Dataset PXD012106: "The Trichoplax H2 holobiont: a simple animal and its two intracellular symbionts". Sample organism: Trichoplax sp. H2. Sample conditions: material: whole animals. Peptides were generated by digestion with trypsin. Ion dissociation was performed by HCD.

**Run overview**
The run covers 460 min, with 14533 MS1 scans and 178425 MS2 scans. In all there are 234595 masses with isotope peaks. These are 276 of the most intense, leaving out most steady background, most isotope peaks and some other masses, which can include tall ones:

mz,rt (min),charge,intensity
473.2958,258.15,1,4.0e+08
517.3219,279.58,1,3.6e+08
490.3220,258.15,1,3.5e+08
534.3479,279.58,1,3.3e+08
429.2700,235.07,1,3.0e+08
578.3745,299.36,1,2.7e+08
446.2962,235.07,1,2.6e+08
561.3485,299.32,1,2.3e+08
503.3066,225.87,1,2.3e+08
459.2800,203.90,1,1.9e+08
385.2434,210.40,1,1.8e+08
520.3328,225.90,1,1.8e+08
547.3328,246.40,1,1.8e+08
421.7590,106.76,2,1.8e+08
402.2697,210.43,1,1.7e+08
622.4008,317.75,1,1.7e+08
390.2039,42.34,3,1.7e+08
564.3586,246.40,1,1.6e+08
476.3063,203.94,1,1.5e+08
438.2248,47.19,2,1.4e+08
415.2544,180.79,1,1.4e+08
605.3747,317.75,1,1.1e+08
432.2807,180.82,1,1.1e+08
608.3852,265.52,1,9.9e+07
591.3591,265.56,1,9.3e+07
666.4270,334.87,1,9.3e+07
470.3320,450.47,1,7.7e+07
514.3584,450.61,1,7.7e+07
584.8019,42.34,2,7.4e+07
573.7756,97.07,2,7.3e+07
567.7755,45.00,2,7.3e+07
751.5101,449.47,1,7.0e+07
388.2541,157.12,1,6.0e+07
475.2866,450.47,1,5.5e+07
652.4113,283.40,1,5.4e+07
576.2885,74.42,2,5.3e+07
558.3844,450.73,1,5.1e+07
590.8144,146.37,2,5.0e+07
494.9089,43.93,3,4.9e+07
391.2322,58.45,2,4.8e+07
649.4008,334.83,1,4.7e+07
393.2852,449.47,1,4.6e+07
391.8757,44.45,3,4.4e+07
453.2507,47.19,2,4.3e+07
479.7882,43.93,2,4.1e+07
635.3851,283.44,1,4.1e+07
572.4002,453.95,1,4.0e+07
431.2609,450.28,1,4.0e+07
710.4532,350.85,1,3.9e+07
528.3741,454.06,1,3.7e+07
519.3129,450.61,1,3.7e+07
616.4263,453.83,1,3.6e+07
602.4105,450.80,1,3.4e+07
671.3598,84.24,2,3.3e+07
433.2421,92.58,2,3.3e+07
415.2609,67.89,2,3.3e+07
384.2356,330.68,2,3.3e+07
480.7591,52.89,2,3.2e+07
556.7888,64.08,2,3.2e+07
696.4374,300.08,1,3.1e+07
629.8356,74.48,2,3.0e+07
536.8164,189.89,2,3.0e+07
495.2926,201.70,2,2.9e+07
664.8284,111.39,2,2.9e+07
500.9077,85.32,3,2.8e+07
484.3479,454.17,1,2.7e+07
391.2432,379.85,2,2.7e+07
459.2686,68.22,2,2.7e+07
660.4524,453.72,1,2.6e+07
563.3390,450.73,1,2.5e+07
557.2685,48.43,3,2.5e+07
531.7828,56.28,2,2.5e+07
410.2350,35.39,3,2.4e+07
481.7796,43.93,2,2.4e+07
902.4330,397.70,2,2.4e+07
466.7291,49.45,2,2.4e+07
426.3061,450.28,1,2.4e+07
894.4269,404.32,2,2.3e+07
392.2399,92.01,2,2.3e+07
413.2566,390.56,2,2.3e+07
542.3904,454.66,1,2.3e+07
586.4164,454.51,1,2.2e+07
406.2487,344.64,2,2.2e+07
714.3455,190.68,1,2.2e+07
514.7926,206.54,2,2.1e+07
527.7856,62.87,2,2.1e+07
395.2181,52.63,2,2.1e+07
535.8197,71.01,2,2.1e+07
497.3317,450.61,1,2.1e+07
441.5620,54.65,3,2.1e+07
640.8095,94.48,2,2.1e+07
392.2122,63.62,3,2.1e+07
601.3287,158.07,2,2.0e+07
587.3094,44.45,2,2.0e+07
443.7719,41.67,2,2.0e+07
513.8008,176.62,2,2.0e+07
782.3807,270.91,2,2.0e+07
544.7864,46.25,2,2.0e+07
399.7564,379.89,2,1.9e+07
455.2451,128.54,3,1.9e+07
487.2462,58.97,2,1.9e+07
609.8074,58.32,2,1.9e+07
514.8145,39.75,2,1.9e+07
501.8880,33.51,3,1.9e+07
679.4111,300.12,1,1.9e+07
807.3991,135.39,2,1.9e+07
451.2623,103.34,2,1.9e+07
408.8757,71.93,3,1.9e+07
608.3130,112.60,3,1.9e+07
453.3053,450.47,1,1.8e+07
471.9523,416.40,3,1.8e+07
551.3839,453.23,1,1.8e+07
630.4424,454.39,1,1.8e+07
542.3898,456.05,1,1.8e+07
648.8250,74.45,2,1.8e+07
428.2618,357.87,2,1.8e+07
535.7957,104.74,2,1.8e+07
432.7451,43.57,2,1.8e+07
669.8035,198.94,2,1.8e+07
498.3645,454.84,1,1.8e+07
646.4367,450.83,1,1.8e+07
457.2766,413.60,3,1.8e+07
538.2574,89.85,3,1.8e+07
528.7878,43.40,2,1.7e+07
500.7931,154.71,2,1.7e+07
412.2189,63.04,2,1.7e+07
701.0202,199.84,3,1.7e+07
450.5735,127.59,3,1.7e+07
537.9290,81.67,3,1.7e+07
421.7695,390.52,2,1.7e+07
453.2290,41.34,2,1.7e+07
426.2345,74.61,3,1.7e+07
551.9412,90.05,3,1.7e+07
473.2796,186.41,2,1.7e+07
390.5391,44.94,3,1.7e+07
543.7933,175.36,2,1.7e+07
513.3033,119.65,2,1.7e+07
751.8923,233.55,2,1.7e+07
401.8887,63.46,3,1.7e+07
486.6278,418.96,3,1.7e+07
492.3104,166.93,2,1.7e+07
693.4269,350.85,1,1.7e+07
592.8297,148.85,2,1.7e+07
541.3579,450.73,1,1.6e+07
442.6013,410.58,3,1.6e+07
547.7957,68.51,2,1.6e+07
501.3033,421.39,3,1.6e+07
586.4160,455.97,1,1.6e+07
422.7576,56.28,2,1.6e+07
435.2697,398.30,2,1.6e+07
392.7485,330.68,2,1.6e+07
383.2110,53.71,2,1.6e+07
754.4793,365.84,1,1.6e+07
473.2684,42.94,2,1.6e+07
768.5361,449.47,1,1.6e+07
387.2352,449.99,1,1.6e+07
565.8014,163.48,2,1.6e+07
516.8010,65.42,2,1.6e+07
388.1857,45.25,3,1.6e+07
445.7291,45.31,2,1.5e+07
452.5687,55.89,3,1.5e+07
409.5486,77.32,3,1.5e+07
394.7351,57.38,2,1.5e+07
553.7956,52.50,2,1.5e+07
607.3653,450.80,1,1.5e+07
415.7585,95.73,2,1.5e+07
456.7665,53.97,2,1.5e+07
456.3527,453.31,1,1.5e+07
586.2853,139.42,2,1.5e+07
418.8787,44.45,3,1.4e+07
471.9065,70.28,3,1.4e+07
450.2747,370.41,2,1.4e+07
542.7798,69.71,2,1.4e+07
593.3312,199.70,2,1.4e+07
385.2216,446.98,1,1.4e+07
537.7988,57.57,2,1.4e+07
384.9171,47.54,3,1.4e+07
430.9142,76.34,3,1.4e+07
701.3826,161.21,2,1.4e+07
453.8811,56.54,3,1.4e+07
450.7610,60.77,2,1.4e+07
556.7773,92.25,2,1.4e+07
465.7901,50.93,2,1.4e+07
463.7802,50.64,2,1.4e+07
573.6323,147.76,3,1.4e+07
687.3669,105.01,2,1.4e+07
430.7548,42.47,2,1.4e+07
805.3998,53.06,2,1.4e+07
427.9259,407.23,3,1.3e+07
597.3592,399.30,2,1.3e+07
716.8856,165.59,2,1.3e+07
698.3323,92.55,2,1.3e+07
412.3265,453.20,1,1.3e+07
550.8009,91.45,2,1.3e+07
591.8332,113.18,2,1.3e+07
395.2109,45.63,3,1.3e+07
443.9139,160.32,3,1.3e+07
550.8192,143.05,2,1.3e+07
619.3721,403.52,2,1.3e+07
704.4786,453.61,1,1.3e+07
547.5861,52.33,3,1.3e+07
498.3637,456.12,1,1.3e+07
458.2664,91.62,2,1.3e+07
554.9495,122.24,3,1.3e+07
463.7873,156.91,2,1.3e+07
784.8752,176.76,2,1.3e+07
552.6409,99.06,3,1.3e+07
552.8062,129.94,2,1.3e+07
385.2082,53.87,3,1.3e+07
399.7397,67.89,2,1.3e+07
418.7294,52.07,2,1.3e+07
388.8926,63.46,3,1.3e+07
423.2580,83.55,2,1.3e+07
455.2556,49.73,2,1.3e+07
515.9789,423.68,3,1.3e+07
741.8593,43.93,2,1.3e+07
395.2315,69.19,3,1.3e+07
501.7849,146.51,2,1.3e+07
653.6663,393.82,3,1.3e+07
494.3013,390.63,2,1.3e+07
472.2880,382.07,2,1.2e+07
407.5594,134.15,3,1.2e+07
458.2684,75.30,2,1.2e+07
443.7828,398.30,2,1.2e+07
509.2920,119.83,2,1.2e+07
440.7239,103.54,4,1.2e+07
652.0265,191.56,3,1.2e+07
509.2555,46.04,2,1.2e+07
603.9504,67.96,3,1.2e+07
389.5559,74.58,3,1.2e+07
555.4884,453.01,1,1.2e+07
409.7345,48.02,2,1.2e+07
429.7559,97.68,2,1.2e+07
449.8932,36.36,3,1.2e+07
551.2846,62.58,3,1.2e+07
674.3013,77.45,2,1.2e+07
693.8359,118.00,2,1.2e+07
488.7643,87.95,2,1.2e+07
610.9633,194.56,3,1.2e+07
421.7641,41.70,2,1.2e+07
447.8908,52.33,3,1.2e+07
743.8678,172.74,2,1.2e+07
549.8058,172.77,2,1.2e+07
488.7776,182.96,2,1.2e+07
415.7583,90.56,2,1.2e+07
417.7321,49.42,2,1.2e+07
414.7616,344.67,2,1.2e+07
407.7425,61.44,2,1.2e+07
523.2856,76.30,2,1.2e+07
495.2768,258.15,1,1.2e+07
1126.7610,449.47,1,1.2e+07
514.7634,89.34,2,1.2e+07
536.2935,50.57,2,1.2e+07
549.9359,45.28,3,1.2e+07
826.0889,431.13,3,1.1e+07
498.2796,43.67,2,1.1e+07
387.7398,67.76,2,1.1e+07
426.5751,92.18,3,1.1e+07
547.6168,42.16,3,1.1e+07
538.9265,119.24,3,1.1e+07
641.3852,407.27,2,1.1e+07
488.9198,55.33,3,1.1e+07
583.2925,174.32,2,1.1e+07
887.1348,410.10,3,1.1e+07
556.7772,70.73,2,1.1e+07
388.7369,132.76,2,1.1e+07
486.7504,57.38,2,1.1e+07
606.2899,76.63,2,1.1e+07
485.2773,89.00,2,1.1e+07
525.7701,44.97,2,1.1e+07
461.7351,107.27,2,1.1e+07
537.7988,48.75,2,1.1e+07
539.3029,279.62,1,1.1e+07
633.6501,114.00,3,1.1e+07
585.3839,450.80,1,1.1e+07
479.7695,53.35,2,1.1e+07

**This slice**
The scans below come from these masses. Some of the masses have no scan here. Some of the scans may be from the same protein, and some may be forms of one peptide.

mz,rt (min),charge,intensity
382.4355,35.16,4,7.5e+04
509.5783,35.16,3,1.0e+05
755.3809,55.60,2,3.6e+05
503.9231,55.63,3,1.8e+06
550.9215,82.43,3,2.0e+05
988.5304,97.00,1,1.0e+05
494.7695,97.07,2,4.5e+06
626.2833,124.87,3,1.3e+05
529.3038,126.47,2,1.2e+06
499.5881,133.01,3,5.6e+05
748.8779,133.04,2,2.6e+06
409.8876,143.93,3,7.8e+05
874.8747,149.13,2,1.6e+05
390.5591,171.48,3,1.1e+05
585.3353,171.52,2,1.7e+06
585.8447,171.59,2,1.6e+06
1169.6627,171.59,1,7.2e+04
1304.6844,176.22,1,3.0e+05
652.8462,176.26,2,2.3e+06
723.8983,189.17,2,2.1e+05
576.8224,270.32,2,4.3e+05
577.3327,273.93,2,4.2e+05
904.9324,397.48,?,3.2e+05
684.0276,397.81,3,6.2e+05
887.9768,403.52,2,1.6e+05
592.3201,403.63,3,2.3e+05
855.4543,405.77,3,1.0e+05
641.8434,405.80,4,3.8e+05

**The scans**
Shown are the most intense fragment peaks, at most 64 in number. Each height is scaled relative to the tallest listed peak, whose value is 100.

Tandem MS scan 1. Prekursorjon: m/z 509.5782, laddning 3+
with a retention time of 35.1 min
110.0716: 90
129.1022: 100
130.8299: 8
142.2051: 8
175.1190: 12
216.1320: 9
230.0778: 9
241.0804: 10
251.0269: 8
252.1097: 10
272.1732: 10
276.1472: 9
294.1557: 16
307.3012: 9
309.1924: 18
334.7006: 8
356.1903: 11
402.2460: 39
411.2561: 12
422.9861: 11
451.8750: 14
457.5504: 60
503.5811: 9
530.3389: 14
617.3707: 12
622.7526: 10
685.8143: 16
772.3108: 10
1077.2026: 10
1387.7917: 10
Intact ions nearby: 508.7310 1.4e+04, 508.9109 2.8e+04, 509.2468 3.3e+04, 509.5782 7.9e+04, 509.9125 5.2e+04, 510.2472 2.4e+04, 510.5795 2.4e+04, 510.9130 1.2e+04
Explained peaks: 175.1190 y1 +R; 402.2460 y3 +NI; 530.3389 y4 +K; 617.3707 y5 +S; 309.1924 y5++; 685.8143 y11++; 457.5504 y11+++; 294.1557 b3 +GVH; 276.1472 b3-H2O; 129.1022 a2; 503.5811 parent-H2O+++; 216.1320 int SK; 230.0778 int ND; 252.1097 int HN; 110.0716 imm H
Hits:
1) GVHNDEEESKNIR | 0.99
Protein: Staphylococcal nuclease domain-containing protein 1 (TRIADDRAFT_49990, B3RRQ5, Trichoplax adhaerens)

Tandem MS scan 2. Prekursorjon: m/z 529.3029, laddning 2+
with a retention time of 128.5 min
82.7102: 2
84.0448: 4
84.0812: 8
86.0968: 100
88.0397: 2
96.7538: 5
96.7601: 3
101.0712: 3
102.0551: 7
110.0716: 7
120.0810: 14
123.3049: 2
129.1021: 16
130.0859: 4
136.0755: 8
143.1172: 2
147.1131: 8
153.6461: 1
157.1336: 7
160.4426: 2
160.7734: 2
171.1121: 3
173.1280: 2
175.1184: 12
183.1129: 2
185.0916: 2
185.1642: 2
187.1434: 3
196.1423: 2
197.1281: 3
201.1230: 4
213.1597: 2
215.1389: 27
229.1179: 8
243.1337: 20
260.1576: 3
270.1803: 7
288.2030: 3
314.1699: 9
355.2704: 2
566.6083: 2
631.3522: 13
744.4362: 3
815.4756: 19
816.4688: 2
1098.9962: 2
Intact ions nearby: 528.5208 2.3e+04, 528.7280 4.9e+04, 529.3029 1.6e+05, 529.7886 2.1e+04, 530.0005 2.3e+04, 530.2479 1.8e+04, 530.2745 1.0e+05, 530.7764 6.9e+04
Explained peaks: 175.1184 y1 +R; 288.2030 y2 +L; 631.3522 y5 +TNQ; 744.4362 y6 +L; 815.4756 y7 +A; 243.1337 b2 +LE; 314.1699 b3 +A; 215.1389 a2; 84.0448 imm E-H2O; 86.0968 imm L/I; 101.0712 imm Q; 102.0551 imm E
Hits:
1) LEALTNQLR | 0.99
Protein: Staphylococcal nuclease domain-containing protein 1 (TRIADDRAFT_49990, B3RRQ5, Trichoplax adhaerens)

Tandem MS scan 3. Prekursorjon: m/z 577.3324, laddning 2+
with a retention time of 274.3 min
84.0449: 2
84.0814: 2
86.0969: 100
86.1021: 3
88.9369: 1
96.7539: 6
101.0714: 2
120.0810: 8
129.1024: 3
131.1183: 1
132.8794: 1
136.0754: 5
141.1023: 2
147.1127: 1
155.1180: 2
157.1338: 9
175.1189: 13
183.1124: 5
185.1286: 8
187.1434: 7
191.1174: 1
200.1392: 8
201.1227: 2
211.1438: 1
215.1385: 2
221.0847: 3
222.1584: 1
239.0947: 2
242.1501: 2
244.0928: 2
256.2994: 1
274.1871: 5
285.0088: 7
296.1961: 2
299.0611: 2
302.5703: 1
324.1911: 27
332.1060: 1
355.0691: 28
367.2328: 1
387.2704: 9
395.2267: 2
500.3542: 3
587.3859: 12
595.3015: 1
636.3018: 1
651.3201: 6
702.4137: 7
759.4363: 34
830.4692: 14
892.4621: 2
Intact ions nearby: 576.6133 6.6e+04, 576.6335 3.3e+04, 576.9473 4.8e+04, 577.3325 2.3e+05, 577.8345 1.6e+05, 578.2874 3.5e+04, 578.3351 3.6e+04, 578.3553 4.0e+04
Explained peaks: 175.1189 y1 +R; 274.1871 y2 +V; 387.2704 y3 +I; 500.3542 y4 +I; 587.3859 y5 +S; 702.4137 y6 +D; 759.4363 y7 +G; 830.4692 y8 +A; 324.1911 b3 +[-17.0265]-QVL; 395.2267 b4 +A; 636.3018 b7-H2O; 84.0449 a1; 183.1124 a2; 296.1961 a3; 367.2328 a4; 157.1338 int LA-CO; 185.1286 int LA; 201.1227 int SI; 242.1501 int LAG; 244.0928 int AGD; 86.0969 imm L/I; 101.0714 imm Q
Hits:
1) [-17.0265]-QVLAGDSIIVR | 0.99
Protein: Staphylococcal nuclease domain-containing protein 1 (TRIADDRAFT_49990, B3RRQ5, Trichoplax adhaerens)

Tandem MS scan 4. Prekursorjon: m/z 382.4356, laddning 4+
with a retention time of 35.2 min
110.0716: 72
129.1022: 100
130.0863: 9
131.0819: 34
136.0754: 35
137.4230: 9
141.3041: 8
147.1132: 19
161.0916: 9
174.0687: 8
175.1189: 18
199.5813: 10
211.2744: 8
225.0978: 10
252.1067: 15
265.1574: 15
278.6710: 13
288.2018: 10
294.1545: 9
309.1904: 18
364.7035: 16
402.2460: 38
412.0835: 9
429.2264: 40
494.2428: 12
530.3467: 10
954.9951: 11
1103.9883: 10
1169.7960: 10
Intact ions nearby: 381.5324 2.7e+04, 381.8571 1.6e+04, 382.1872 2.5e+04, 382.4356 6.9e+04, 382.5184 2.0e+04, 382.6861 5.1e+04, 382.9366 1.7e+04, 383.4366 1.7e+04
The same neutral mass as scan 1, at another charge and at about the same time. The peaks in common include scan 1's b3, y1, y3, y4 and y5++.
Explained peaks: 175.1189 y1 +R; 288.2018 y2 +I; 402.2460 y3 +N; 530.3467 y4 +K; 309.1904 y5++ +S; 294.1545 b3 +GVH; 364.7035 y6-H2O++; 429.2264 y7-H2O++; 494.2428 y8-NH3++; 129.1022 a2; 252.1067 int HN; 110.0716 imm H
Hits:
1) GVHNDEEESKNIR | 0.99
Protein: Staphylococcal nuclease domain-containing protein 1 (TRIADDRAFT_49990, B3RRQ5, Trichoplax adhaerens)

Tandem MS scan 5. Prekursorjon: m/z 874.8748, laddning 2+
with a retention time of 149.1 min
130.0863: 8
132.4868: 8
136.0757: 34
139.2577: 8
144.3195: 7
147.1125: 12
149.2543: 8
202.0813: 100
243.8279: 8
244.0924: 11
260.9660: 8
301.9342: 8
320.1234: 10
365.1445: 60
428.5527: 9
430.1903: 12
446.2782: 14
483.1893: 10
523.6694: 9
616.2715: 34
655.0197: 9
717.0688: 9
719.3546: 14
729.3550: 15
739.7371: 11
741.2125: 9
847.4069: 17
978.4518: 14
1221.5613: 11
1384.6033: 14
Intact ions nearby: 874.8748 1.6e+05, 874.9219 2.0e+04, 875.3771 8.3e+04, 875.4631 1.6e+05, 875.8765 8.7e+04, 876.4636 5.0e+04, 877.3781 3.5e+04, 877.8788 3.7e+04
Explained peaks: 147.1125 y1 +K; 719.3546 y7; 847.4069 y8 +Q; 978.4518 y9 +M; 1384.6033 y12 +YNE; 202.0813 b2 +SN; 365.1445 b3 +Y; 130.0863 y1-NH3; 244.0924 int NE; 430.1903 int QTAE; 136.0757 imm Y
Hits:
1) SNYYNEMQTAEEAAK | 0.99
Protein: Staphylococcal nuclease domain-containing protein 1 (TRIADDRAFT_49990, B3RRQ5, Trichoplax adhaerens)

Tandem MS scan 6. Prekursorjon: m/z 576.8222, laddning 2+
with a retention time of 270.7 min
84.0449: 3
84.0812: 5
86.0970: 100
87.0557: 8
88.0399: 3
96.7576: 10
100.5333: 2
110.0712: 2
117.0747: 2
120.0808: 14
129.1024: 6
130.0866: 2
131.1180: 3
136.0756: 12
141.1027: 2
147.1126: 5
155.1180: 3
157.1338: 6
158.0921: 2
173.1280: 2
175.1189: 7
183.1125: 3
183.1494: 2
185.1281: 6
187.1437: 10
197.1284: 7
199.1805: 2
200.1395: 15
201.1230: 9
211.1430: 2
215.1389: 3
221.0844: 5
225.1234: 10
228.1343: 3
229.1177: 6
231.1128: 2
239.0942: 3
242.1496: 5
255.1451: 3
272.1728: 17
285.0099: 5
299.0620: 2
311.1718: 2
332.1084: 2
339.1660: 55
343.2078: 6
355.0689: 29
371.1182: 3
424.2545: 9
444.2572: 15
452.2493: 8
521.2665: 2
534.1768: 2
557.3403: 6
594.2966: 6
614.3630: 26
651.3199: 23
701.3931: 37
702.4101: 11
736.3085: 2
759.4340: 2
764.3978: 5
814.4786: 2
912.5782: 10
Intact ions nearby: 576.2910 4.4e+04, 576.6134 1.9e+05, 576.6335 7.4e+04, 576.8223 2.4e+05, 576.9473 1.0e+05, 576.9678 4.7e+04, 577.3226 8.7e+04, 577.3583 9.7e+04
Explained peaks: 175.1189 y1 +R; 272.1728 y2 +P; 343.2078 y3 +A; 444.2572 y4 +T; 557.3403 y5 +I; 614.3630 y6 +G; 701.3931 y7 +S; 814.4786 y8 +L; 225.1234 b2 +[-17.0265]-QL; 339.1660 b3 +N; 452.2493 b4 +L; 158.0921 y1-NH3; 255.1451 y2-NH3; 521.2665 b5-H2O; 84.0449 a1; 197.1284 a2; 311.1718 a3; 424.2545 a4; 173.1280 int LS-CO; 183.1125 int LS-H2O; 187.1437 int IT-CO; 200.1395 int LN-CO; 201.1230 int LS; 215.1389 int IT; 228.1343 int LN; 86.0970 imm L/I; 87.0557 imm N
Hits:
1) [-17.0265]-QLNLSGITAPR | 0.99
Protein: Staphylococcal nuclease domain-containing protein 1 (TRIADDRAFT_49990, B3RRQ5, Trichoplax adhaerens)

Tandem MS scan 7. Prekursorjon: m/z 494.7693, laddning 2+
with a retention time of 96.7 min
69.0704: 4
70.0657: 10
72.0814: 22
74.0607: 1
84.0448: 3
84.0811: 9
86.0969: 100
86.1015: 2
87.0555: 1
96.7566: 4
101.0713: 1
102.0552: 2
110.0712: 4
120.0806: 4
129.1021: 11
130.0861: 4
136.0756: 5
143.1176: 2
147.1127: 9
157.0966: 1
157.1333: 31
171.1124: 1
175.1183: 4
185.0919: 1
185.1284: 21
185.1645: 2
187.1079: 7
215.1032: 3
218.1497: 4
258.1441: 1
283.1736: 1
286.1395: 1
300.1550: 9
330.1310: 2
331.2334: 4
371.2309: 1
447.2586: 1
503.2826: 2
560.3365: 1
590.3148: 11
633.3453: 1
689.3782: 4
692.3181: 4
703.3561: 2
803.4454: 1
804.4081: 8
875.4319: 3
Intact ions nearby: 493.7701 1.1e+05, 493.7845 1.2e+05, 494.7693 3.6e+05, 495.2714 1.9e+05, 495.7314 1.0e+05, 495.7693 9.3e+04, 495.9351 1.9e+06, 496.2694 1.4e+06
Explained peaks: 147.1127 y1 +K; 218.1497 y2 +A; 331.2334 y3 +L; 503.2826 y5 +GD; 590.3148 y6 +S; 689.3782 y7 +V; 804.4081 y8 +D; 185.1284 b2 +IA; 300.1550 b3 +D; 129.1021 y1-H2O; 130.0861 y1-NH3; 157.1333 a2; 187.1079 int VS; 215.1032 int DV; 286.1395 int ADV; 72.0814 imm V; 84.0811 imm K-NH3; 86.0969 imm L/I
Hits:
1) IADVSGDLAK | 0.99
Protein: Staphylococcal nuclease domain-containing protein 1 (TRIADDRAFT_49990, B3RRQ5, Trichoplax adhaerens)

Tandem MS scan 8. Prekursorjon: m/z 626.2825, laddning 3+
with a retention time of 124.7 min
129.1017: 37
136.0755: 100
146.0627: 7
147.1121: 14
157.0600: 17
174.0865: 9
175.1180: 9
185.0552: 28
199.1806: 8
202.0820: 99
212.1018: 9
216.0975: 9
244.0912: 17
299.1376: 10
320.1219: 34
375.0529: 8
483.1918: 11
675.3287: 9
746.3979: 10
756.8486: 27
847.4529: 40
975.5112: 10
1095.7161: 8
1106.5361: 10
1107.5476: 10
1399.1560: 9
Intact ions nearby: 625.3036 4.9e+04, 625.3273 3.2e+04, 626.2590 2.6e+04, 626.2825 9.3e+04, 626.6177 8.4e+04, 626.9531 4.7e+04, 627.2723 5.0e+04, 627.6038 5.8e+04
Against scan 5, the neutral mass is about 128.09 Da heavier. The peaks in common include scan 5's b2 and y1. Shifted by that mass: that scan's y7 to 847.4529 (y8 here), y8 to 975.5112 (y9 here), y9 to 1106.5361 (y10 here).
Explained peaks: 147.1121 y1 +K; 746.3979 y7; 847.4529 y8 +T; 975.5112 y9 +Q; 1106.5361 y10 +M; 675.3287 y12++ +NE; 756.8486 y13++ +Y; 202.0820 b2 +SN; 129.1017 y1-H2O; 185.0552 b2-NH3; 174.0865 a2; 216.0975 int NE-CO; 244.0912 int NE; 136.0755 imm Y; 1107.5476 y10 13C
Hits:
1) SNYYNEMQTAEEAAKK | 0.99
Protein: Staphylococcal nuclease domain-containing protein 1 (TRIADDRAFT_49990, B3RRQ5, Trichoplax adhaerens)

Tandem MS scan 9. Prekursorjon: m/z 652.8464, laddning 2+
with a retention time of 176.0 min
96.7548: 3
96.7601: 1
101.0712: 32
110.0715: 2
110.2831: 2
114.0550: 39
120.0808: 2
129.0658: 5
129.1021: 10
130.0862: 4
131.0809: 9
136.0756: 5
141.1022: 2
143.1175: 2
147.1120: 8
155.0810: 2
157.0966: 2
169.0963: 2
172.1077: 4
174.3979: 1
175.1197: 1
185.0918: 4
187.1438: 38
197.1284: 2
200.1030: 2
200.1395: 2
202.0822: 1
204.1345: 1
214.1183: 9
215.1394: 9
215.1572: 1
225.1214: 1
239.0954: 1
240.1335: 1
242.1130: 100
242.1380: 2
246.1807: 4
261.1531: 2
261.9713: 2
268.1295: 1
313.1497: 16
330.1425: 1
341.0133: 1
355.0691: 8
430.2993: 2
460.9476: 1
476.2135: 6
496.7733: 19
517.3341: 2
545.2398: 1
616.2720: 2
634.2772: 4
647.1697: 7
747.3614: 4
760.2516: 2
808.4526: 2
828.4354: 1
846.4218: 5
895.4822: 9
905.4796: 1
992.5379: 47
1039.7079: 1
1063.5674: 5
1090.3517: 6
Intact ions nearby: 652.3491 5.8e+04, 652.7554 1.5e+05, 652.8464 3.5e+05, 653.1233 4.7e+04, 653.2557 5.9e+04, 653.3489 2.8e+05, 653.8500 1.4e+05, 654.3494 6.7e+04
Explained peaks: 147.1120 y1 +K; 246.1807 y2 +V; 430.2993 y4 +AI; 517.3341 y5 +S; 808.4526 y7 +YQ; 895.4822 y8 +S; 992.5379 y9 +P; 496.7733 y9++; 1063.5674 y10 +A; 114.0550 b1 +[+42.0106]-A; 242.1130 b2 +Q; 313.1497 b3 +A; 129.1021 y1-H2O; 130.0862 y1-NH3; 214.1183 a2; 141.1022 int AP-CO; 157.0966 int PS-CO; 169.0963 int AP; 172.1077 int QA-CO; 185.0918 int PS; 200.1030 int QA; 476.2135 int PSYQ; 634.2772 int PSYQSA; 101.0712 imm Q; 136.0756 imm Y
Hits:
1) [+42.0106]-AQAPSYQSAIVK | 0.99
Protein: Staphylococcal nuclease domain-containing protein 1 (TRIADDRAFT_49990, B3RRQ5, Trichoplax adhaerens)

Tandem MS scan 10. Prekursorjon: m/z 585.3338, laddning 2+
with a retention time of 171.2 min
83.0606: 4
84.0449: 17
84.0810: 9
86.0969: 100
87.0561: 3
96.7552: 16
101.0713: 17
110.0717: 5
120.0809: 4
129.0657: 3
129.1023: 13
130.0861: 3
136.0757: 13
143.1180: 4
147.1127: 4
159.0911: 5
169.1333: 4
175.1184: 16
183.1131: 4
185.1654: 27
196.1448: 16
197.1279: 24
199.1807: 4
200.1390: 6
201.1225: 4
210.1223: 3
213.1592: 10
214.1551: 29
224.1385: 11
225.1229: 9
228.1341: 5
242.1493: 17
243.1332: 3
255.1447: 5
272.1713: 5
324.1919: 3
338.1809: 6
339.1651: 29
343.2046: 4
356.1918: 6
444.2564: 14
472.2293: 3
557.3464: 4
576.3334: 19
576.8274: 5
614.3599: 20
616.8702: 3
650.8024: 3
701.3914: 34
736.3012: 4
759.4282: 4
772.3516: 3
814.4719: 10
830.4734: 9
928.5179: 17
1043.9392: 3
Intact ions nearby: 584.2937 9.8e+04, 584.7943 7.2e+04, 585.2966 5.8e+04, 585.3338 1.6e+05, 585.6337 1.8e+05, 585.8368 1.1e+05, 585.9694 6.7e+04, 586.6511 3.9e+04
Relative to scan 6, the neutral mass is about 17.02 Da heavier. The peaks in common include scan 6's y1, y2, y3, y4, y6, y7 and y8. Moved by the same mass: that scan's b2 to 242.1493, b3 to 356.1918.
Explained peaks: 175.1184 y1 +R; 272.1713 y2 +P; 343.2046 y3 +A; 444.2564 y4 +T; 614.3599 y6 +GI; 701.3914 y7 +S; 814.4719 y8 +L; 928.5179 y9 +N; 242.1493 b2 +QL; 356.1918 b3 +N; 255.1447 y2-NH3; 224.1385 b2-H2O; 225.1229 b2-NH3; 338.1809 b3-H2O; 339.1651 b3-NH3; 101.0713 a1; 214.1551 a2; 576.3334 parent-H2O++; 183.1131 int LS-H2O; 200.1390 int LN-CO; 201.1225 int LS; 228.1341 int LN; 84.0449 imm Q-NH3; 86.0969 imm L/I; 87.0561 imm N
Hits:
1) QLNLSGITAPR | 0.99
Protein: Staphylococcal nuclease domain-containing protein 1 (TRIADDRAFT_49990, B3RRQ5, Trichoplax adhaerens)

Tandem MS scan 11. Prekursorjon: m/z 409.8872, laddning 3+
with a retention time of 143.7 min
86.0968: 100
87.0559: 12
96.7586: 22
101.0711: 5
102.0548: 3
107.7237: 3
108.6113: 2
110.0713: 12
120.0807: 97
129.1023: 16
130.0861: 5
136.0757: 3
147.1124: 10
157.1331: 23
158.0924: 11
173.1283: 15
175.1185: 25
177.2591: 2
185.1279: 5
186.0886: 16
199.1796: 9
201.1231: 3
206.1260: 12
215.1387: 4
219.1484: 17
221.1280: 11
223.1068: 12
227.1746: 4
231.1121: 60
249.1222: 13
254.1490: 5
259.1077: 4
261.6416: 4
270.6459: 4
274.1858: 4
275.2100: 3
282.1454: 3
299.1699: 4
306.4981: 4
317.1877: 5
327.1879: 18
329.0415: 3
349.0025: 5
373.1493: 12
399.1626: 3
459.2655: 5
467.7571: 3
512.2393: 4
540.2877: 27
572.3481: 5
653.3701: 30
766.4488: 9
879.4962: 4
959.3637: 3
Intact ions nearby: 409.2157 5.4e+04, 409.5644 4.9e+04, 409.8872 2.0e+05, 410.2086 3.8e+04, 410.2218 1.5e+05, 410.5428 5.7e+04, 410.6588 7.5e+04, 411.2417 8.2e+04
Explained peaks: 175.1185 y1 +R; 274.1858 y2 +V; 206.1260 y3++ +H; 540.2877 y4 +E; 270.6459 y4++; 653.3701 y5 +I; 327.1879 y5++; 766.4488 y6 +I; 158.0924 y1-NH3; 261.6416 y4-H2O++; 467.7571 y8-NH3++; 259.1077 b2-H2O; 373.1493 b3-H2O; 102.0548 a1; 249.1222 a2; 157.1331 int AI-CO; 185.1279 int AI; 199.1796 int II-CO; 227.1746 int II; 299.1699 int NAI; 86.0968 imm L/I; 87.0559 imm N; 110.0713 imm H; 120.0807 imm F
Hits:
1) EFNAIIEHVR | 0.99
Protein: Staphylococcal nuclease domain-containing protein 1 (TRIADDRAFT_49990, B3RRQ5, Trichoplax adhaerens)

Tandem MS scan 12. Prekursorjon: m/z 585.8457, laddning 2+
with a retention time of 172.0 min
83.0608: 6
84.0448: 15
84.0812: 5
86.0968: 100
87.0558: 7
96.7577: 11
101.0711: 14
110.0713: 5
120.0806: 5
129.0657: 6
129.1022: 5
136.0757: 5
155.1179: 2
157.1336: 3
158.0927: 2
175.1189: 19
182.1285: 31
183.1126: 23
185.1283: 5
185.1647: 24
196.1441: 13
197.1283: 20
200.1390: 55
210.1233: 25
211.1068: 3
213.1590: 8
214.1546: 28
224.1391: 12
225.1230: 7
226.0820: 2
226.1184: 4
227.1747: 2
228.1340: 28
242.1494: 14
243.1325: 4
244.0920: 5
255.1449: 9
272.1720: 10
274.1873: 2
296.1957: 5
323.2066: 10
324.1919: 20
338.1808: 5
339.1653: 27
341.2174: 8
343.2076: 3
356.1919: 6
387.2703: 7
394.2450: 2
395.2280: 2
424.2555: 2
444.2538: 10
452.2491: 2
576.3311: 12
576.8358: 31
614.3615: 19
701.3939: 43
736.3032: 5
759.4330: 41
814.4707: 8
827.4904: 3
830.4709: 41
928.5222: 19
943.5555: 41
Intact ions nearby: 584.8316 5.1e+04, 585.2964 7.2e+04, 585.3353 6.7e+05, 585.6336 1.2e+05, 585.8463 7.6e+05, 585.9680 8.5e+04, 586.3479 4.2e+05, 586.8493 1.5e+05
Relative to scan 3, the neutral mass is about 17.03 Da heavier. Shared peaks include that scan's y1, y2, y3, y7 and y8. Shifted by that mass: that scan's b3 to 341.2174.
Explained peaks: 175.1189 y1 +R; 274.1873 y2 +V; 387.2703 y3 +I; 759.4330 y7; 830.4709 y8 +A; 943.5555 y9 +L; 228.1340 b2 +QV; 341.2174 b3 +L; 158.0927 y1-NH3; 210.1233 b2-H2O; 211.1068 b2-NH3; 323.2066 b3-H2O; 324.1919 b3-NH3; 394.2450 b4-H2O; 395.2280 b4-NH3; 452.2491 b5-NH3; 101.0711 a1; 200.1390 a2; 576.8358 parent-H2O++; 129.0657 int AG; 157.1336 int LA-CO; 185.1283 int LA; 185.1647 int VL-CO; 213.1590 int VL; 227.1747 int II; 242.1494 int LAG; 244.0920 int AGD; 84.0448 imm Q-NH3; 86.0968 imm L/I
Hits:
1) QVLAGDSIIVR | 0.99
Protein: Staphylococcal nuclease domain-containing protein 1 (TRIADDRAFT_49990, B3RRQ5, Trichoplax adhaerens)

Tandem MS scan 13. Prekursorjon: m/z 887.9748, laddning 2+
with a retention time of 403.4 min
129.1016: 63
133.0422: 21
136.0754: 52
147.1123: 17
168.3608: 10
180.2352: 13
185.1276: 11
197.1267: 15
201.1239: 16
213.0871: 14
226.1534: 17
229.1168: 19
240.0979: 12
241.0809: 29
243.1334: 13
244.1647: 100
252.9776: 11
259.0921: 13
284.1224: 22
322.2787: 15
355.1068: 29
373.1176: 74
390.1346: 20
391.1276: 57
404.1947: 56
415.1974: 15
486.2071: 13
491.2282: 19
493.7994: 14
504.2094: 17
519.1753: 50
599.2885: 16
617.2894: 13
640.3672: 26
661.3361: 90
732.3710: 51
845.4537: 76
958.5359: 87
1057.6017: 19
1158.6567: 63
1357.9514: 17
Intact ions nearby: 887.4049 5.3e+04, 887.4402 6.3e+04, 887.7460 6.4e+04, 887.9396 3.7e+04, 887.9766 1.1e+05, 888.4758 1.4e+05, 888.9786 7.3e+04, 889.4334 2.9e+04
Explained peaks: 147.1123 y1 +K; 244.1647 y2 +P; 404.1947 y3 +C[+57.0215]; 491.2282 y4 +S; 661.3361 y6 +GI; 732.3710 y7 +A; 845.4537 y8 +L; 958.5359 y9 +L; 1057.6017 y10 +V; 1158.6567 y11 +T; 391.1276 b3 +ETC[+57.0215]; 504.2094 b4 +L; 617.2894 b5 +I; 129.1016 y1-H2O; 226.1534 y2-H2O; 213.0871 b2-H2O; 373.1176 b3-H2O; 486.2071 b4-H2O; 599.2885 b5-H2O; 185.1276 int LA; 201.1239 int TV; 133.0422 imm C(cam)
Hits:
1) ETC[+57.0215]LITVLLAGISC[+57.0215]PK | 0.99
Protein: Staphylococcal nuclease domain-containing protein 1 (TRIADDRAFT_49990, B3RRQ5, Trichoplax adhaerens)

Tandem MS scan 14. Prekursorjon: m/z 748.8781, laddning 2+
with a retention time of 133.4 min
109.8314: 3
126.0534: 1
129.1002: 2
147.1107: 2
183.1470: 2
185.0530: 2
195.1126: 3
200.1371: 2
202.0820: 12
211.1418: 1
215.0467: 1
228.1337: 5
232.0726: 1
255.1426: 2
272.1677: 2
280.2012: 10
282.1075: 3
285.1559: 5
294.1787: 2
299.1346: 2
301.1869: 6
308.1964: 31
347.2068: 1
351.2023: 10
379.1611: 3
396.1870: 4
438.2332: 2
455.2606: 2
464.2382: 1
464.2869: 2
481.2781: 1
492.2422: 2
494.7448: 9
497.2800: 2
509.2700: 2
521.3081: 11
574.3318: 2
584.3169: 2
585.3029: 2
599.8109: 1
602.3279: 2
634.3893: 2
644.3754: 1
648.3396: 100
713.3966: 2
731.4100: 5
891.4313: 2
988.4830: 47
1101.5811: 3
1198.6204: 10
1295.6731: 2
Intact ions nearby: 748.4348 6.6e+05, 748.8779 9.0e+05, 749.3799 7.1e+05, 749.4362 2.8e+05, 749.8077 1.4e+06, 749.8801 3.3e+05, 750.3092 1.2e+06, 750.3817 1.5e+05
Explained peaks: 272.1677 y2 +PR; 497.2800 y4 +PQ; 584.3169 y5 +S; 891.4313 y8 +GSY; 988.4830 y9 +P; 494.7448 y9++; 1198.6204 y11 +PI; 599.8109 y11++; 1295.6731 y12 +P; 648.3396 y12++; 202.0820 b2 +SN; 299.1346 b3 +P; 396.1870 b4 +P; 509.2700 b5 +I; 255.1426 y2-NH3; 185.0530 b2-NH3; 282.1075 b3-NH3; 379.1611 b4-NH3; 492.2422 b5-NH3; 481.2781 a5; 183.1470 int PI-CO; 195.1126 int PP; 211.1418 int PI; 308.1964 int PPI
Hits:
1) SNPPIPGSYSPQPR | 0.99
Protein: Staphylococcal nuclease domain-containing protein 1 (TRIADDRAFT_49990, B3RRQ5, Trichoplax adhaerens)

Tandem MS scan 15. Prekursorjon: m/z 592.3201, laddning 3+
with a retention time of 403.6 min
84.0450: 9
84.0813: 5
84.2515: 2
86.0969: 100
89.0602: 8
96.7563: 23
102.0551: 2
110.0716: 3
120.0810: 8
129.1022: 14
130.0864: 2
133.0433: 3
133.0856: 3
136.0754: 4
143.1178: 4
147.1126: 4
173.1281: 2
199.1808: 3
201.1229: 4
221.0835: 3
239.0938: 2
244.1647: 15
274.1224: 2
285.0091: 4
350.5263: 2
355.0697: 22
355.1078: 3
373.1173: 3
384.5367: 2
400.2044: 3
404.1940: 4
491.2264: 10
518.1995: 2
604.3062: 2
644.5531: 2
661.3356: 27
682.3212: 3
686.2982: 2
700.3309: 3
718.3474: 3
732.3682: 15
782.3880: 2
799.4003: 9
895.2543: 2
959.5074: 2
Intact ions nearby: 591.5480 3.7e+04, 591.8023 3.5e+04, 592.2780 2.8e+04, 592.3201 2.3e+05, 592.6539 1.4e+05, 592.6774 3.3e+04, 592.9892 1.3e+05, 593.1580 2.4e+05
Same neutral mass as scan 13, at another charge and at about the same time. The peaks in common include scan 13's y1, y2, y3, y4, y6 and y7.
Explained peaks: 147.1126 y1 +K; 244.1647 y2 +P; 404.1940 y3 +C[+57.0215]; 491.2264 y4 +S; 604.3062 y5 +I; 661.3356 y6 +G; 732.3682 y7 +A; 718.3474 b6; 129.1022 y1-H2O; 130.0864 y1-NH3; 373.1173 b3-H2O; 700.3309 b6-H2O; 799.4003 b7-H2O; 102.0551 a1; 173.1281 int TV-CO; 201.1229 int TV; 274.1224 int C[+57.0215]L; 84.0450 imm E-H2O; 84.0813 imm K-NH3; 86.0969 imm L/I; 133.0433 imm C(cam)
Hits:
1) ETC[+57.0215]LITVLLAGISC[+57.0215]PK | 0.99
Protein: Staphylococcal nuclease domain-containing protein 1 (TRIADDRAFT_49990, B3RRQ5, Trichoplax adhaerens)

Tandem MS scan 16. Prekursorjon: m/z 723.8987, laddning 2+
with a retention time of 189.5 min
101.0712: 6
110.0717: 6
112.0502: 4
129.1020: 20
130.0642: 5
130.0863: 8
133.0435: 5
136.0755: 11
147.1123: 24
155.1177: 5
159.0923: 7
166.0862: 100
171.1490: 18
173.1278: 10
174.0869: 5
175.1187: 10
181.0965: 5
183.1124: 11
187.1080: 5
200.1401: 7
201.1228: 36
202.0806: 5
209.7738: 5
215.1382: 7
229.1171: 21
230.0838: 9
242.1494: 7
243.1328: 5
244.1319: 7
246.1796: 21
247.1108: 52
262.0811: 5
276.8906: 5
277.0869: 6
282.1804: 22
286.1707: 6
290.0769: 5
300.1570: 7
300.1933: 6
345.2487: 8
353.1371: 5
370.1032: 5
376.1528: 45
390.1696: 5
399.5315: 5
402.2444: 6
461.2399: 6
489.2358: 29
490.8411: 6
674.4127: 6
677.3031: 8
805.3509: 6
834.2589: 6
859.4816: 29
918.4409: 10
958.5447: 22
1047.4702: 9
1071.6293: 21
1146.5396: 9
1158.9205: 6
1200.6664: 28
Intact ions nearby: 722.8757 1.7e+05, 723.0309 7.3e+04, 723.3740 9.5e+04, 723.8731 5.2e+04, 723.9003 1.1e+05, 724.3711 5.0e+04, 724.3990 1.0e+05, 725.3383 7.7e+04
Explained peaks: 147.1123 y1 +K; 246.1796 y2 +V; 345.2487 y3 +V; 674.4127 y6 +DTI; 859.4816 y8 +NA; 958.5447 y9 +V; 1071.6293 y10 +I; 1200.6664 y11 +E; 247.1108 b2 +VM[+15.9949]; 376.1528 b3 +E; 489.2358 b4 +I; 129.1020 y1-H2O; 130.0863 y1-NH3; 183.1124 b2-CH4SO; 461.2399 a4; 390.1696 int M[+15.9949]EI
Hits:
1) VM[+15.9949]EIVNADTIVVK | 0.99
Protein: Staphylococcal nuclease domain-containing protein 1 (TRIADDRAFT_49990, B3RRQ5, Trichoplax adhaerens)

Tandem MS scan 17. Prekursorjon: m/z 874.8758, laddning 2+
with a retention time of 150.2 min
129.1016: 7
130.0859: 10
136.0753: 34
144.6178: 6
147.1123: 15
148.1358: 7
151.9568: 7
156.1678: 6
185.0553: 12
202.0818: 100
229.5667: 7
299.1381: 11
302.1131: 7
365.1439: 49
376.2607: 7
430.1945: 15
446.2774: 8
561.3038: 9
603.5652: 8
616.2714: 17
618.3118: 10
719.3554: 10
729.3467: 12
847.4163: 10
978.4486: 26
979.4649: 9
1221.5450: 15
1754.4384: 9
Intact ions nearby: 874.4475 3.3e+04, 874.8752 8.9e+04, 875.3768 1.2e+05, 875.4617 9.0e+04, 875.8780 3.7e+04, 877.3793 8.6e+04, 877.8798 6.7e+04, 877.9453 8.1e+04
The same precursor as scan 5. The peaks in common include scan 5's b2, b3, y1, y7, y8 and y9.
Explained peaks: 147.1123 y1 +K; 618.3118 y6; 719.3554 y7 +T; 847.4163 y8 +Q; 978.4486 y9 +M; 1221.5450 y11 +NE; 202.0818 b2 +SN; 365.1439 b3 +Y; 129.1016 y1-H2O; 130.0859 y1-NH3; 185.0553 b2-NH3; 430.1945 int QTAE; 136.0753 imm Y
Hits:
1) SNYYNEMQTAEEAAK | 0.99
Protein: Staphylococcal nuclease domain-containing protein 1 (TRIADDRAFT_49990, B3RRQ5, Trichoplax adhaerens)

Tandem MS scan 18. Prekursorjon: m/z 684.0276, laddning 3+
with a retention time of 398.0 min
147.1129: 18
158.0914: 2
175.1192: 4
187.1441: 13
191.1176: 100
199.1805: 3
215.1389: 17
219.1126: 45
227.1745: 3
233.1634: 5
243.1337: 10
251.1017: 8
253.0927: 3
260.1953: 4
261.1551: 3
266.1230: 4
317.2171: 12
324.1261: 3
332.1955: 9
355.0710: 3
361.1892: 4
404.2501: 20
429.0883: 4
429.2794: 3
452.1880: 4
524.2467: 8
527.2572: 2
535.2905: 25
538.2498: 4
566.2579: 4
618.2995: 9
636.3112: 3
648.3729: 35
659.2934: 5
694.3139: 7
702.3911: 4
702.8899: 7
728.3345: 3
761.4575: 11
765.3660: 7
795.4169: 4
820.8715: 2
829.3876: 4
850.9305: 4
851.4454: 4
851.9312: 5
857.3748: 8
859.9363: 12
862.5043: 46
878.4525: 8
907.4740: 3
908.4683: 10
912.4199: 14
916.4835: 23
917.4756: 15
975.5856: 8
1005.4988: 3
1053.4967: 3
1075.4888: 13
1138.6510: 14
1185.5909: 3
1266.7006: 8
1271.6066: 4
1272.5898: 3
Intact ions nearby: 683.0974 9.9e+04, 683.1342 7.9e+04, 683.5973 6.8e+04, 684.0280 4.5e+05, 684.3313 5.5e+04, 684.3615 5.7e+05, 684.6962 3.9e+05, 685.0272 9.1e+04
Explained peaks: 147.1129 y1 +K; 260.1953 y2 +I; 317.2171 y3 +G; 404.2501 y4 +S; 535.2905 y5 +M; 648.3729 y6 +L; 761.4575 y7 +I; 862.5043 y8 +T; 975.5856 y9 +I; 1138.6510 y10 +Y; 1266.7006 y11 +Q; 702.3911 y12++ +H; 795.4169 y14++ +AD; 859.9363 y15++ +E; 916.4835 y16++ +L; 219.1126 b2 +AF; 332.1955 b3 +L; 912.4199 b8; 1075.4888 b9 +Y; 538.2498 b9++; 850.9305 y15-H2O++; 907.4740 y16-H2O++; 1271.6066 b11-H2O; 1272.5898 b11-NH3; 636.3112 b11-H2O++; 191.1176 a2; 187.1441 int IT-CO; 199.1805 int IL-CO; 215.1389 int IT; 227.1745 int IL; 243.1337 int LE; 253.0927 int DH; 266.1230 int HQ; 452.1880 int ADHQ; 702.8899 y12++ 13C
Hits:
1) AFLEADHQYITILMSGIK | 0.99
Protein: Staphylococcal nuclease domain-containing protein 1 (TRIADDRAFT_49990, B3RRQ5, Trichoplax adhaerens)

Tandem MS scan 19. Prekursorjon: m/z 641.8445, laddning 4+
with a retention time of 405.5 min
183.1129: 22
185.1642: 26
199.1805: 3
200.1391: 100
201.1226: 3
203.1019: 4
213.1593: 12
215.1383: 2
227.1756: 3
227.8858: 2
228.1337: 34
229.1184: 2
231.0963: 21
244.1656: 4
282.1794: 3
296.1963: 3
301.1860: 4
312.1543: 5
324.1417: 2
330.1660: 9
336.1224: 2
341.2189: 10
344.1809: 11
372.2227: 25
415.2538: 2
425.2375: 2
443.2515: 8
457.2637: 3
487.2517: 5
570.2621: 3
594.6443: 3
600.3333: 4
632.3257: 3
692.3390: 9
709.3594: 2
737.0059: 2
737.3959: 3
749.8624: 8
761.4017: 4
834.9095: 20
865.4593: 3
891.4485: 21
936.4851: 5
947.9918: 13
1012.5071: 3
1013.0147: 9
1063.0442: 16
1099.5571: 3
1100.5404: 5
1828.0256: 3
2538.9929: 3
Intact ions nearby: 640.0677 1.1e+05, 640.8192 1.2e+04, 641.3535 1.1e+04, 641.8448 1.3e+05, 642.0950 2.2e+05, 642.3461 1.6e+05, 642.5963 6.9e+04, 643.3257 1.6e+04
Explained peaks: 244.1656 y2 +PK; 301.1860 y3 +G; 372.2227 y4 +A; 487.2517 y5 +D; 600.3333 y6 +I; 737.3959 y7 +H; 865.4593 y8 +Q; 936.4851 y9 +A; 1099.5571 y10 +Y; 692.3390 y12++ +HF; 749.8624 y13++ +D; 834.9095 y15++ +GI; 891.4485 y16++ +L; 594.6443 y16+++; 947.9918 y17++ +I; 632.3257 y17+++; 1012.5071 y18++ +E; 1063.0442 y19++ +T; 228.1337 b2 +NI; 341.2189 b3 +I; 200.1391 a2; 183.1129 int VT-H2O; 185.1642 int IV-CO; 199.1805 int II-CO; 201.1226 int VT; 203.1019 int TE-CO; 213.1593 int IV; 227.1756 int II; 229.1184 int ID; 231.0963 int TE; 312.1543 int VTE-H2O; 330.1660 int VTE; 344.1809 int TEI; 443.2515 int IVTE; 457.2637 int TEIL
Hits:
1) NIIVTEILGIDHFYAQHIDAGPK | 0.99
Protein: Staphylococcal nuclease domain-containing protein 1 (TRIADDRAFT_49990, B3RRQ5, Trichoplax adhaerens)

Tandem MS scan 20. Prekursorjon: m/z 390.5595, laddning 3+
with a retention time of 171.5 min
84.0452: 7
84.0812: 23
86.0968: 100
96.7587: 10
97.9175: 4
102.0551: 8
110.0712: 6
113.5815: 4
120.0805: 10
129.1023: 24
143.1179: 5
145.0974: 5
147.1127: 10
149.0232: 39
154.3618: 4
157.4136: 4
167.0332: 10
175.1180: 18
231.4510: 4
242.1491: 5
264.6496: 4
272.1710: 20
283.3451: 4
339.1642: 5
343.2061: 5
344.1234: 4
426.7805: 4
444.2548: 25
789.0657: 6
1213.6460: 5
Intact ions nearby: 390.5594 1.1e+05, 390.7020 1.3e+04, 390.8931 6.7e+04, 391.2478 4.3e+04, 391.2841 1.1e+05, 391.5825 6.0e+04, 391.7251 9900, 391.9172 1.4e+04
The same neutral mass as scan 10, in a different charge state and at about the same time. Shared peaks include scan 10's b2, y1, y2, y3 and y4.
Explained peaks: 175.1180 y1 +R; 272.1710 y2 +P; 343.2061 y3 +A; 444.2548 y4 +T; 242.1491 b2 +QL; 339.1642 b3-NH3; 84.0452 imm Q-NH3; 86.0968 imm L/I
Hits:
1) QLNLSGITAPR | 0.99
Protein: Staphylococcal nuclease domain-containing protein 1 (TRIADDRAFT_49990, B3RRQ5, Trichoplax adhaerens)

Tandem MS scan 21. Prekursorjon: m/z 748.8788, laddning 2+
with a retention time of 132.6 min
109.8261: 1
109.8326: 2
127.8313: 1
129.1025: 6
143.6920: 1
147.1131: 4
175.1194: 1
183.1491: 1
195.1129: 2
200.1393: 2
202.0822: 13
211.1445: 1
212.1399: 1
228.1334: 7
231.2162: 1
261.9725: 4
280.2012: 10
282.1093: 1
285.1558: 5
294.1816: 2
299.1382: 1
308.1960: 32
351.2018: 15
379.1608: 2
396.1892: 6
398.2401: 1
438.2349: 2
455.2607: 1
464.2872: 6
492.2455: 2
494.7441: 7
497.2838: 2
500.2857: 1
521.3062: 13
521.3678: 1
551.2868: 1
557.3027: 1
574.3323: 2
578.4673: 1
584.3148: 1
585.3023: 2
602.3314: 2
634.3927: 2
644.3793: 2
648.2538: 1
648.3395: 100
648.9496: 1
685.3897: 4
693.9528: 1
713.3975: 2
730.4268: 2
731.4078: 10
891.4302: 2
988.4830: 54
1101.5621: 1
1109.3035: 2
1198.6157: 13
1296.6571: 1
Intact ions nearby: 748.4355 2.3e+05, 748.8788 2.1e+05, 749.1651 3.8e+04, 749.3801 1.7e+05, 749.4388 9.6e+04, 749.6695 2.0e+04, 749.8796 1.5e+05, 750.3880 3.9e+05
The same precursor as scan 14. Recurring here: that scan's b4, y4, y5, y8, y9, y9++, y11 and y12++.
Explained peaks: 175.1194 y1 +R; 497.2838 y4 +PQP; 584.3148 y5 +S; 891.4302 y8 +GSY; 988.4830 y9 +P; 494.7441 y9++; 1101.5621 y10 +I; 551.2868 y10++; 1198.6157 y11 +P; 648.3395 y12++ +P; 202.0822 b2 +SN; 299.1382 b3 +P; 396.1892 b4 +P; 282.1093 b3-NH3; 379.1608 b4-NH3; 492.2455 b5-NH3; 183.1491 int PI-CO; 195.1129 int PP; 211.1445 int PI; 308.1960 int PPI
Hits:
1) SNPPIPGSYSPQPR | 0.99
Protein: Staphylococcal nuclease domain-containing protein 1 (TRIADDRAFT_49990, B3RRQ5, Trichoplax adhaerens)

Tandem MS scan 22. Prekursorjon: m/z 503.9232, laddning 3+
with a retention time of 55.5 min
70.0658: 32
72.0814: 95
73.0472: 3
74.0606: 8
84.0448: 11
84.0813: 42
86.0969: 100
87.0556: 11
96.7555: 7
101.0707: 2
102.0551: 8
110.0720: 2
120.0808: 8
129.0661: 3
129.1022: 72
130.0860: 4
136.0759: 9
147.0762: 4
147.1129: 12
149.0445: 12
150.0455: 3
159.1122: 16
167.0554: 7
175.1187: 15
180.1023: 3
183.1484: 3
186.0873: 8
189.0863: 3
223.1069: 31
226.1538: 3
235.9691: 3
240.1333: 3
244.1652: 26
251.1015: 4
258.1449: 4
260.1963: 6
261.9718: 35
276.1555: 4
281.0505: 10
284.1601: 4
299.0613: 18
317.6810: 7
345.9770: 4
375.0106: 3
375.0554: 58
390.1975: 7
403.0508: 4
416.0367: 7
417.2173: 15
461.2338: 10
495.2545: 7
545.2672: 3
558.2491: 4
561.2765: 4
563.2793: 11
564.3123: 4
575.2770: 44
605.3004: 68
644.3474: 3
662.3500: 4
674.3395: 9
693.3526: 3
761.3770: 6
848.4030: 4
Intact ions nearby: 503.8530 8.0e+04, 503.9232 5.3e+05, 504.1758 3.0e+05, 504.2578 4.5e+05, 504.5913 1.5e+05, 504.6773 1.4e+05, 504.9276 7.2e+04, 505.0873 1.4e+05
Explained peaks: 147.1129 y1 +K; 74.0606 y1++; 276.1555 y2 +E; 390.1975 y3 +N; 461.2338 y4 +A; 575.2770 y5 +N; 674.3395 y6 +V; 761.3770 y7 +S; 848.4030 y8 +S; 251.1015 b2 +SY; 563.2793 b5 +KPS; 662.3500 b6 +V; 129.1022 y1-H2O; 130.0860 y1-NH3; 258.1449 y2-H2O; 558.2491 y5-NH3; 545.2672 b5-H2O; 644.3474 b6-H2O; 223.1069 a2; 284.1601 int PSV; 70.0658 imm P; 72.0814 imm V; 84.0448 imm E-H2O; 84.0813 imm K-NH3; 87.0556 imm N; 102.0551 imm E; 136.0759 imm Y
Hits:
1) SYKPSVSSVNANEK | 0.99
Protein: Staphylococcal nuclease domain-containing protein 1 (TRIADDRAFT_49990, B3RRQ5, Trichoplax adhaerens)

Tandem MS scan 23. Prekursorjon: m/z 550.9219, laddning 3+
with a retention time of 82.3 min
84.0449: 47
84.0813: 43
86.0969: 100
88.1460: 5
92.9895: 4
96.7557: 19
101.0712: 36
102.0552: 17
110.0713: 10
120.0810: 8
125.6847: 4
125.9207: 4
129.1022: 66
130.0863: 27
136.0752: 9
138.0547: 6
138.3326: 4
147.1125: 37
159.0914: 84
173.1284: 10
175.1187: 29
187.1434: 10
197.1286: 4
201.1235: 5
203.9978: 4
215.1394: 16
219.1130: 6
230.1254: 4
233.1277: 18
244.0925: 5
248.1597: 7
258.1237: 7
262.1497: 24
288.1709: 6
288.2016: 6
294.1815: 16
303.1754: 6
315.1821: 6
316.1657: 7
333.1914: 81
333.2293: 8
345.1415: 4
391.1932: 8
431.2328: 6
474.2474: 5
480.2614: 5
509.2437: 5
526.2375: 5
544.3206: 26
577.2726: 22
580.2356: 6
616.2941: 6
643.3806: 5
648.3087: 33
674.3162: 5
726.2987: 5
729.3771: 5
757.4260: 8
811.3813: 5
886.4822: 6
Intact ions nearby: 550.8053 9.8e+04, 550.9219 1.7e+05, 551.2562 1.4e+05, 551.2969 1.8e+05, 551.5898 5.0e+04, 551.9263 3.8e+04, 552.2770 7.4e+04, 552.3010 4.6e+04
Explained peaks: 175.1187 y1 +R; 262.1497 y2 +S; 391.1932 y3 +E; 577.2726 y4 +W; 648.3087 y5 +A; 244.0925 b2 +QD; 726.2987 b6-NH3; 101.0712 a1; 84.0449 imm E-H2O; 84.0813 imm K-NH3; 102.0552 imm E; 136.0752 imm Y; 159.0914 imm W
Hits:
1) QDQKDQPYAWESR | 0.99
Protein: Staphylococcal nuclease domain-containing protein 1 (TRIADDRAFT_49990, B3RRQ5, Trichoplax adhaerens)

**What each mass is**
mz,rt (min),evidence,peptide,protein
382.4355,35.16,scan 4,GVHNDEEESKNIR,Staphylococcal nuclease domain-containing protein 1 (B3RRQ5)
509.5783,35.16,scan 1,GVHNDEEESKNIR,Staphylococcal nuclease domain-containing protein 1 (B3RRQ5)
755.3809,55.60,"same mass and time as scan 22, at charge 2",SYKPSVSSVNANEK,Staphylococcal nuclease domain-containing protein 1 (B3RRQ5)
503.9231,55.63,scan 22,SYKPSVSSVNANEK,Staphylococcal nuclease domain-containing protein 1 (B3RRQ5)
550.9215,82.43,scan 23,QDQKDQPYAWESR,Staphylococcal nuclease domain-containing protein 1 (B3RRQ5)
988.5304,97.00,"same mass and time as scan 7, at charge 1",IADVSGDLAK,Staphylococcal nuclease domain-containing protein 1 (B3RRQ5)
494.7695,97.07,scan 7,IADVSGDLAK,Staphylococcal nuclease domain-containing protein 1 (B3RRQ5)
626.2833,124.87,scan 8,SNYYNEMQTAEEAAKK,Staphylococcal nuclease domain-containing protein 1 (B3RRQ5)
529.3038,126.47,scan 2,LEALTNQLR,Staphylococcal nuclease domain-containing protein 1 (B3RRQ5)
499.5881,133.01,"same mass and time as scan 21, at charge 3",SNPPIPGSYSPQPR,Staphylococcal nuclease domain-containing protein 1 (B3RRQ5)
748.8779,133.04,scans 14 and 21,SNPPIPGSYSPQPR,Staphylococcal nuclease domain-containing protein 1 (B3RRQ5)
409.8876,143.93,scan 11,EFNAIIEHVR,Staphylococcal nuclease domain-containing protein 1 (B3RRQ5)
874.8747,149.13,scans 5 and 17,SNYYNEMQTAEEAAK,Staphylococcal nuclease domain-containing protein 1 (B3RRQ5)
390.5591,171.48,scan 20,QLNLSGITAPR,Staphylococcal nuclease domain-containing protein 1 (B3RRQ5)
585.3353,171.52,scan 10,QLNLSGITAPR,Staphylococcal nuclease domain-containing protein 1 (B3RRQ5)
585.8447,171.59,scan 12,QVLAGDSIIVR,Staphylococcal nuclease domain-containing protein 1 (B3RRQ5)
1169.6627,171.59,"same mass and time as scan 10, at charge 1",QLNLSGITAPR,Staphylococcal nuclease domain-containing protein 1 (B3RRQ5)
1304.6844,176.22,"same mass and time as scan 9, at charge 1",[+42.0106]-AQAPSYQSAIVK,Staphylococcal nuclease domain-containing protein 1 (B3RRQ5)
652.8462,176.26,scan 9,[+42.0106]-AQAPSYQSAIVK,Staphylococcal nuclease domain-containing protein 1 (B3RRQ5)
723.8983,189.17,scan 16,VM[+15.9949]EIVNADTIVVK,Staphylococcal nuclease domain-containing protein 1 (B3RRQ5)
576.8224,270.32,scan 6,[-17.0265]-QLNLSGITAPR,Staphylococcal nuclease domain-containing protein 1 (B3RRQ5)
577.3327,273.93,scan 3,[-17.0265]-QVLAGDSIIVR,Staphylococcal nuclease domain-containing protein 1 (B3RRQ5)
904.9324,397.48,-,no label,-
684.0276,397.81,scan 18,AFLEADHQYITILMSGIK,Staphylococcal nuclease domain-containing protein 1 (B3RRQ5)
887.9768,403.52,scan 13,ETC[+57.0215]LITVLLAGISC[+57.0215]PK,Staphylococcal nuclease domain-containing protein 1 (B3RRQ5)
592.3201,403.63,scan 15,ETC[+57.0215]LITVLLAGISC[+57.0215]PK,Staphylococcal nuclease domain-containing protein 1 (B3RRQ5)
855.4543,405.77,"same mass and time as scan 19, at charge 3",NIIVTEILGIDHFYAQHIDAGPK,Staphylococcal nuclease domain-containing protein 1 (B3RRQ5)
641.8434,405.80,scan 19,NIIVTEILGIDHFYAQHIDAGPK,Staphylococcal nuclease domain-containing protein 1 (B3RRQ5)

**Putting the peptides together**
- Scans 1, 2, 3, 4, 5, 6, 7, 8, 9, 10, 11, 12, 13, 14, 15, 16, 17, 18, 19, 20, 21, 22 and 23: 16 peptides of Staphylococcal nuclease domain-containing protein 1 (TRIADDRAFT_49990, B3RRQ5, Trichoplax adhaerens). These scans cover residues 2-24, 36-46, 56-68, 144-156, 176-185, 192-209, 290-303, 309-321, 395-404, 438-453, 524-539, 574-605 and 610-623 of its 793 residues.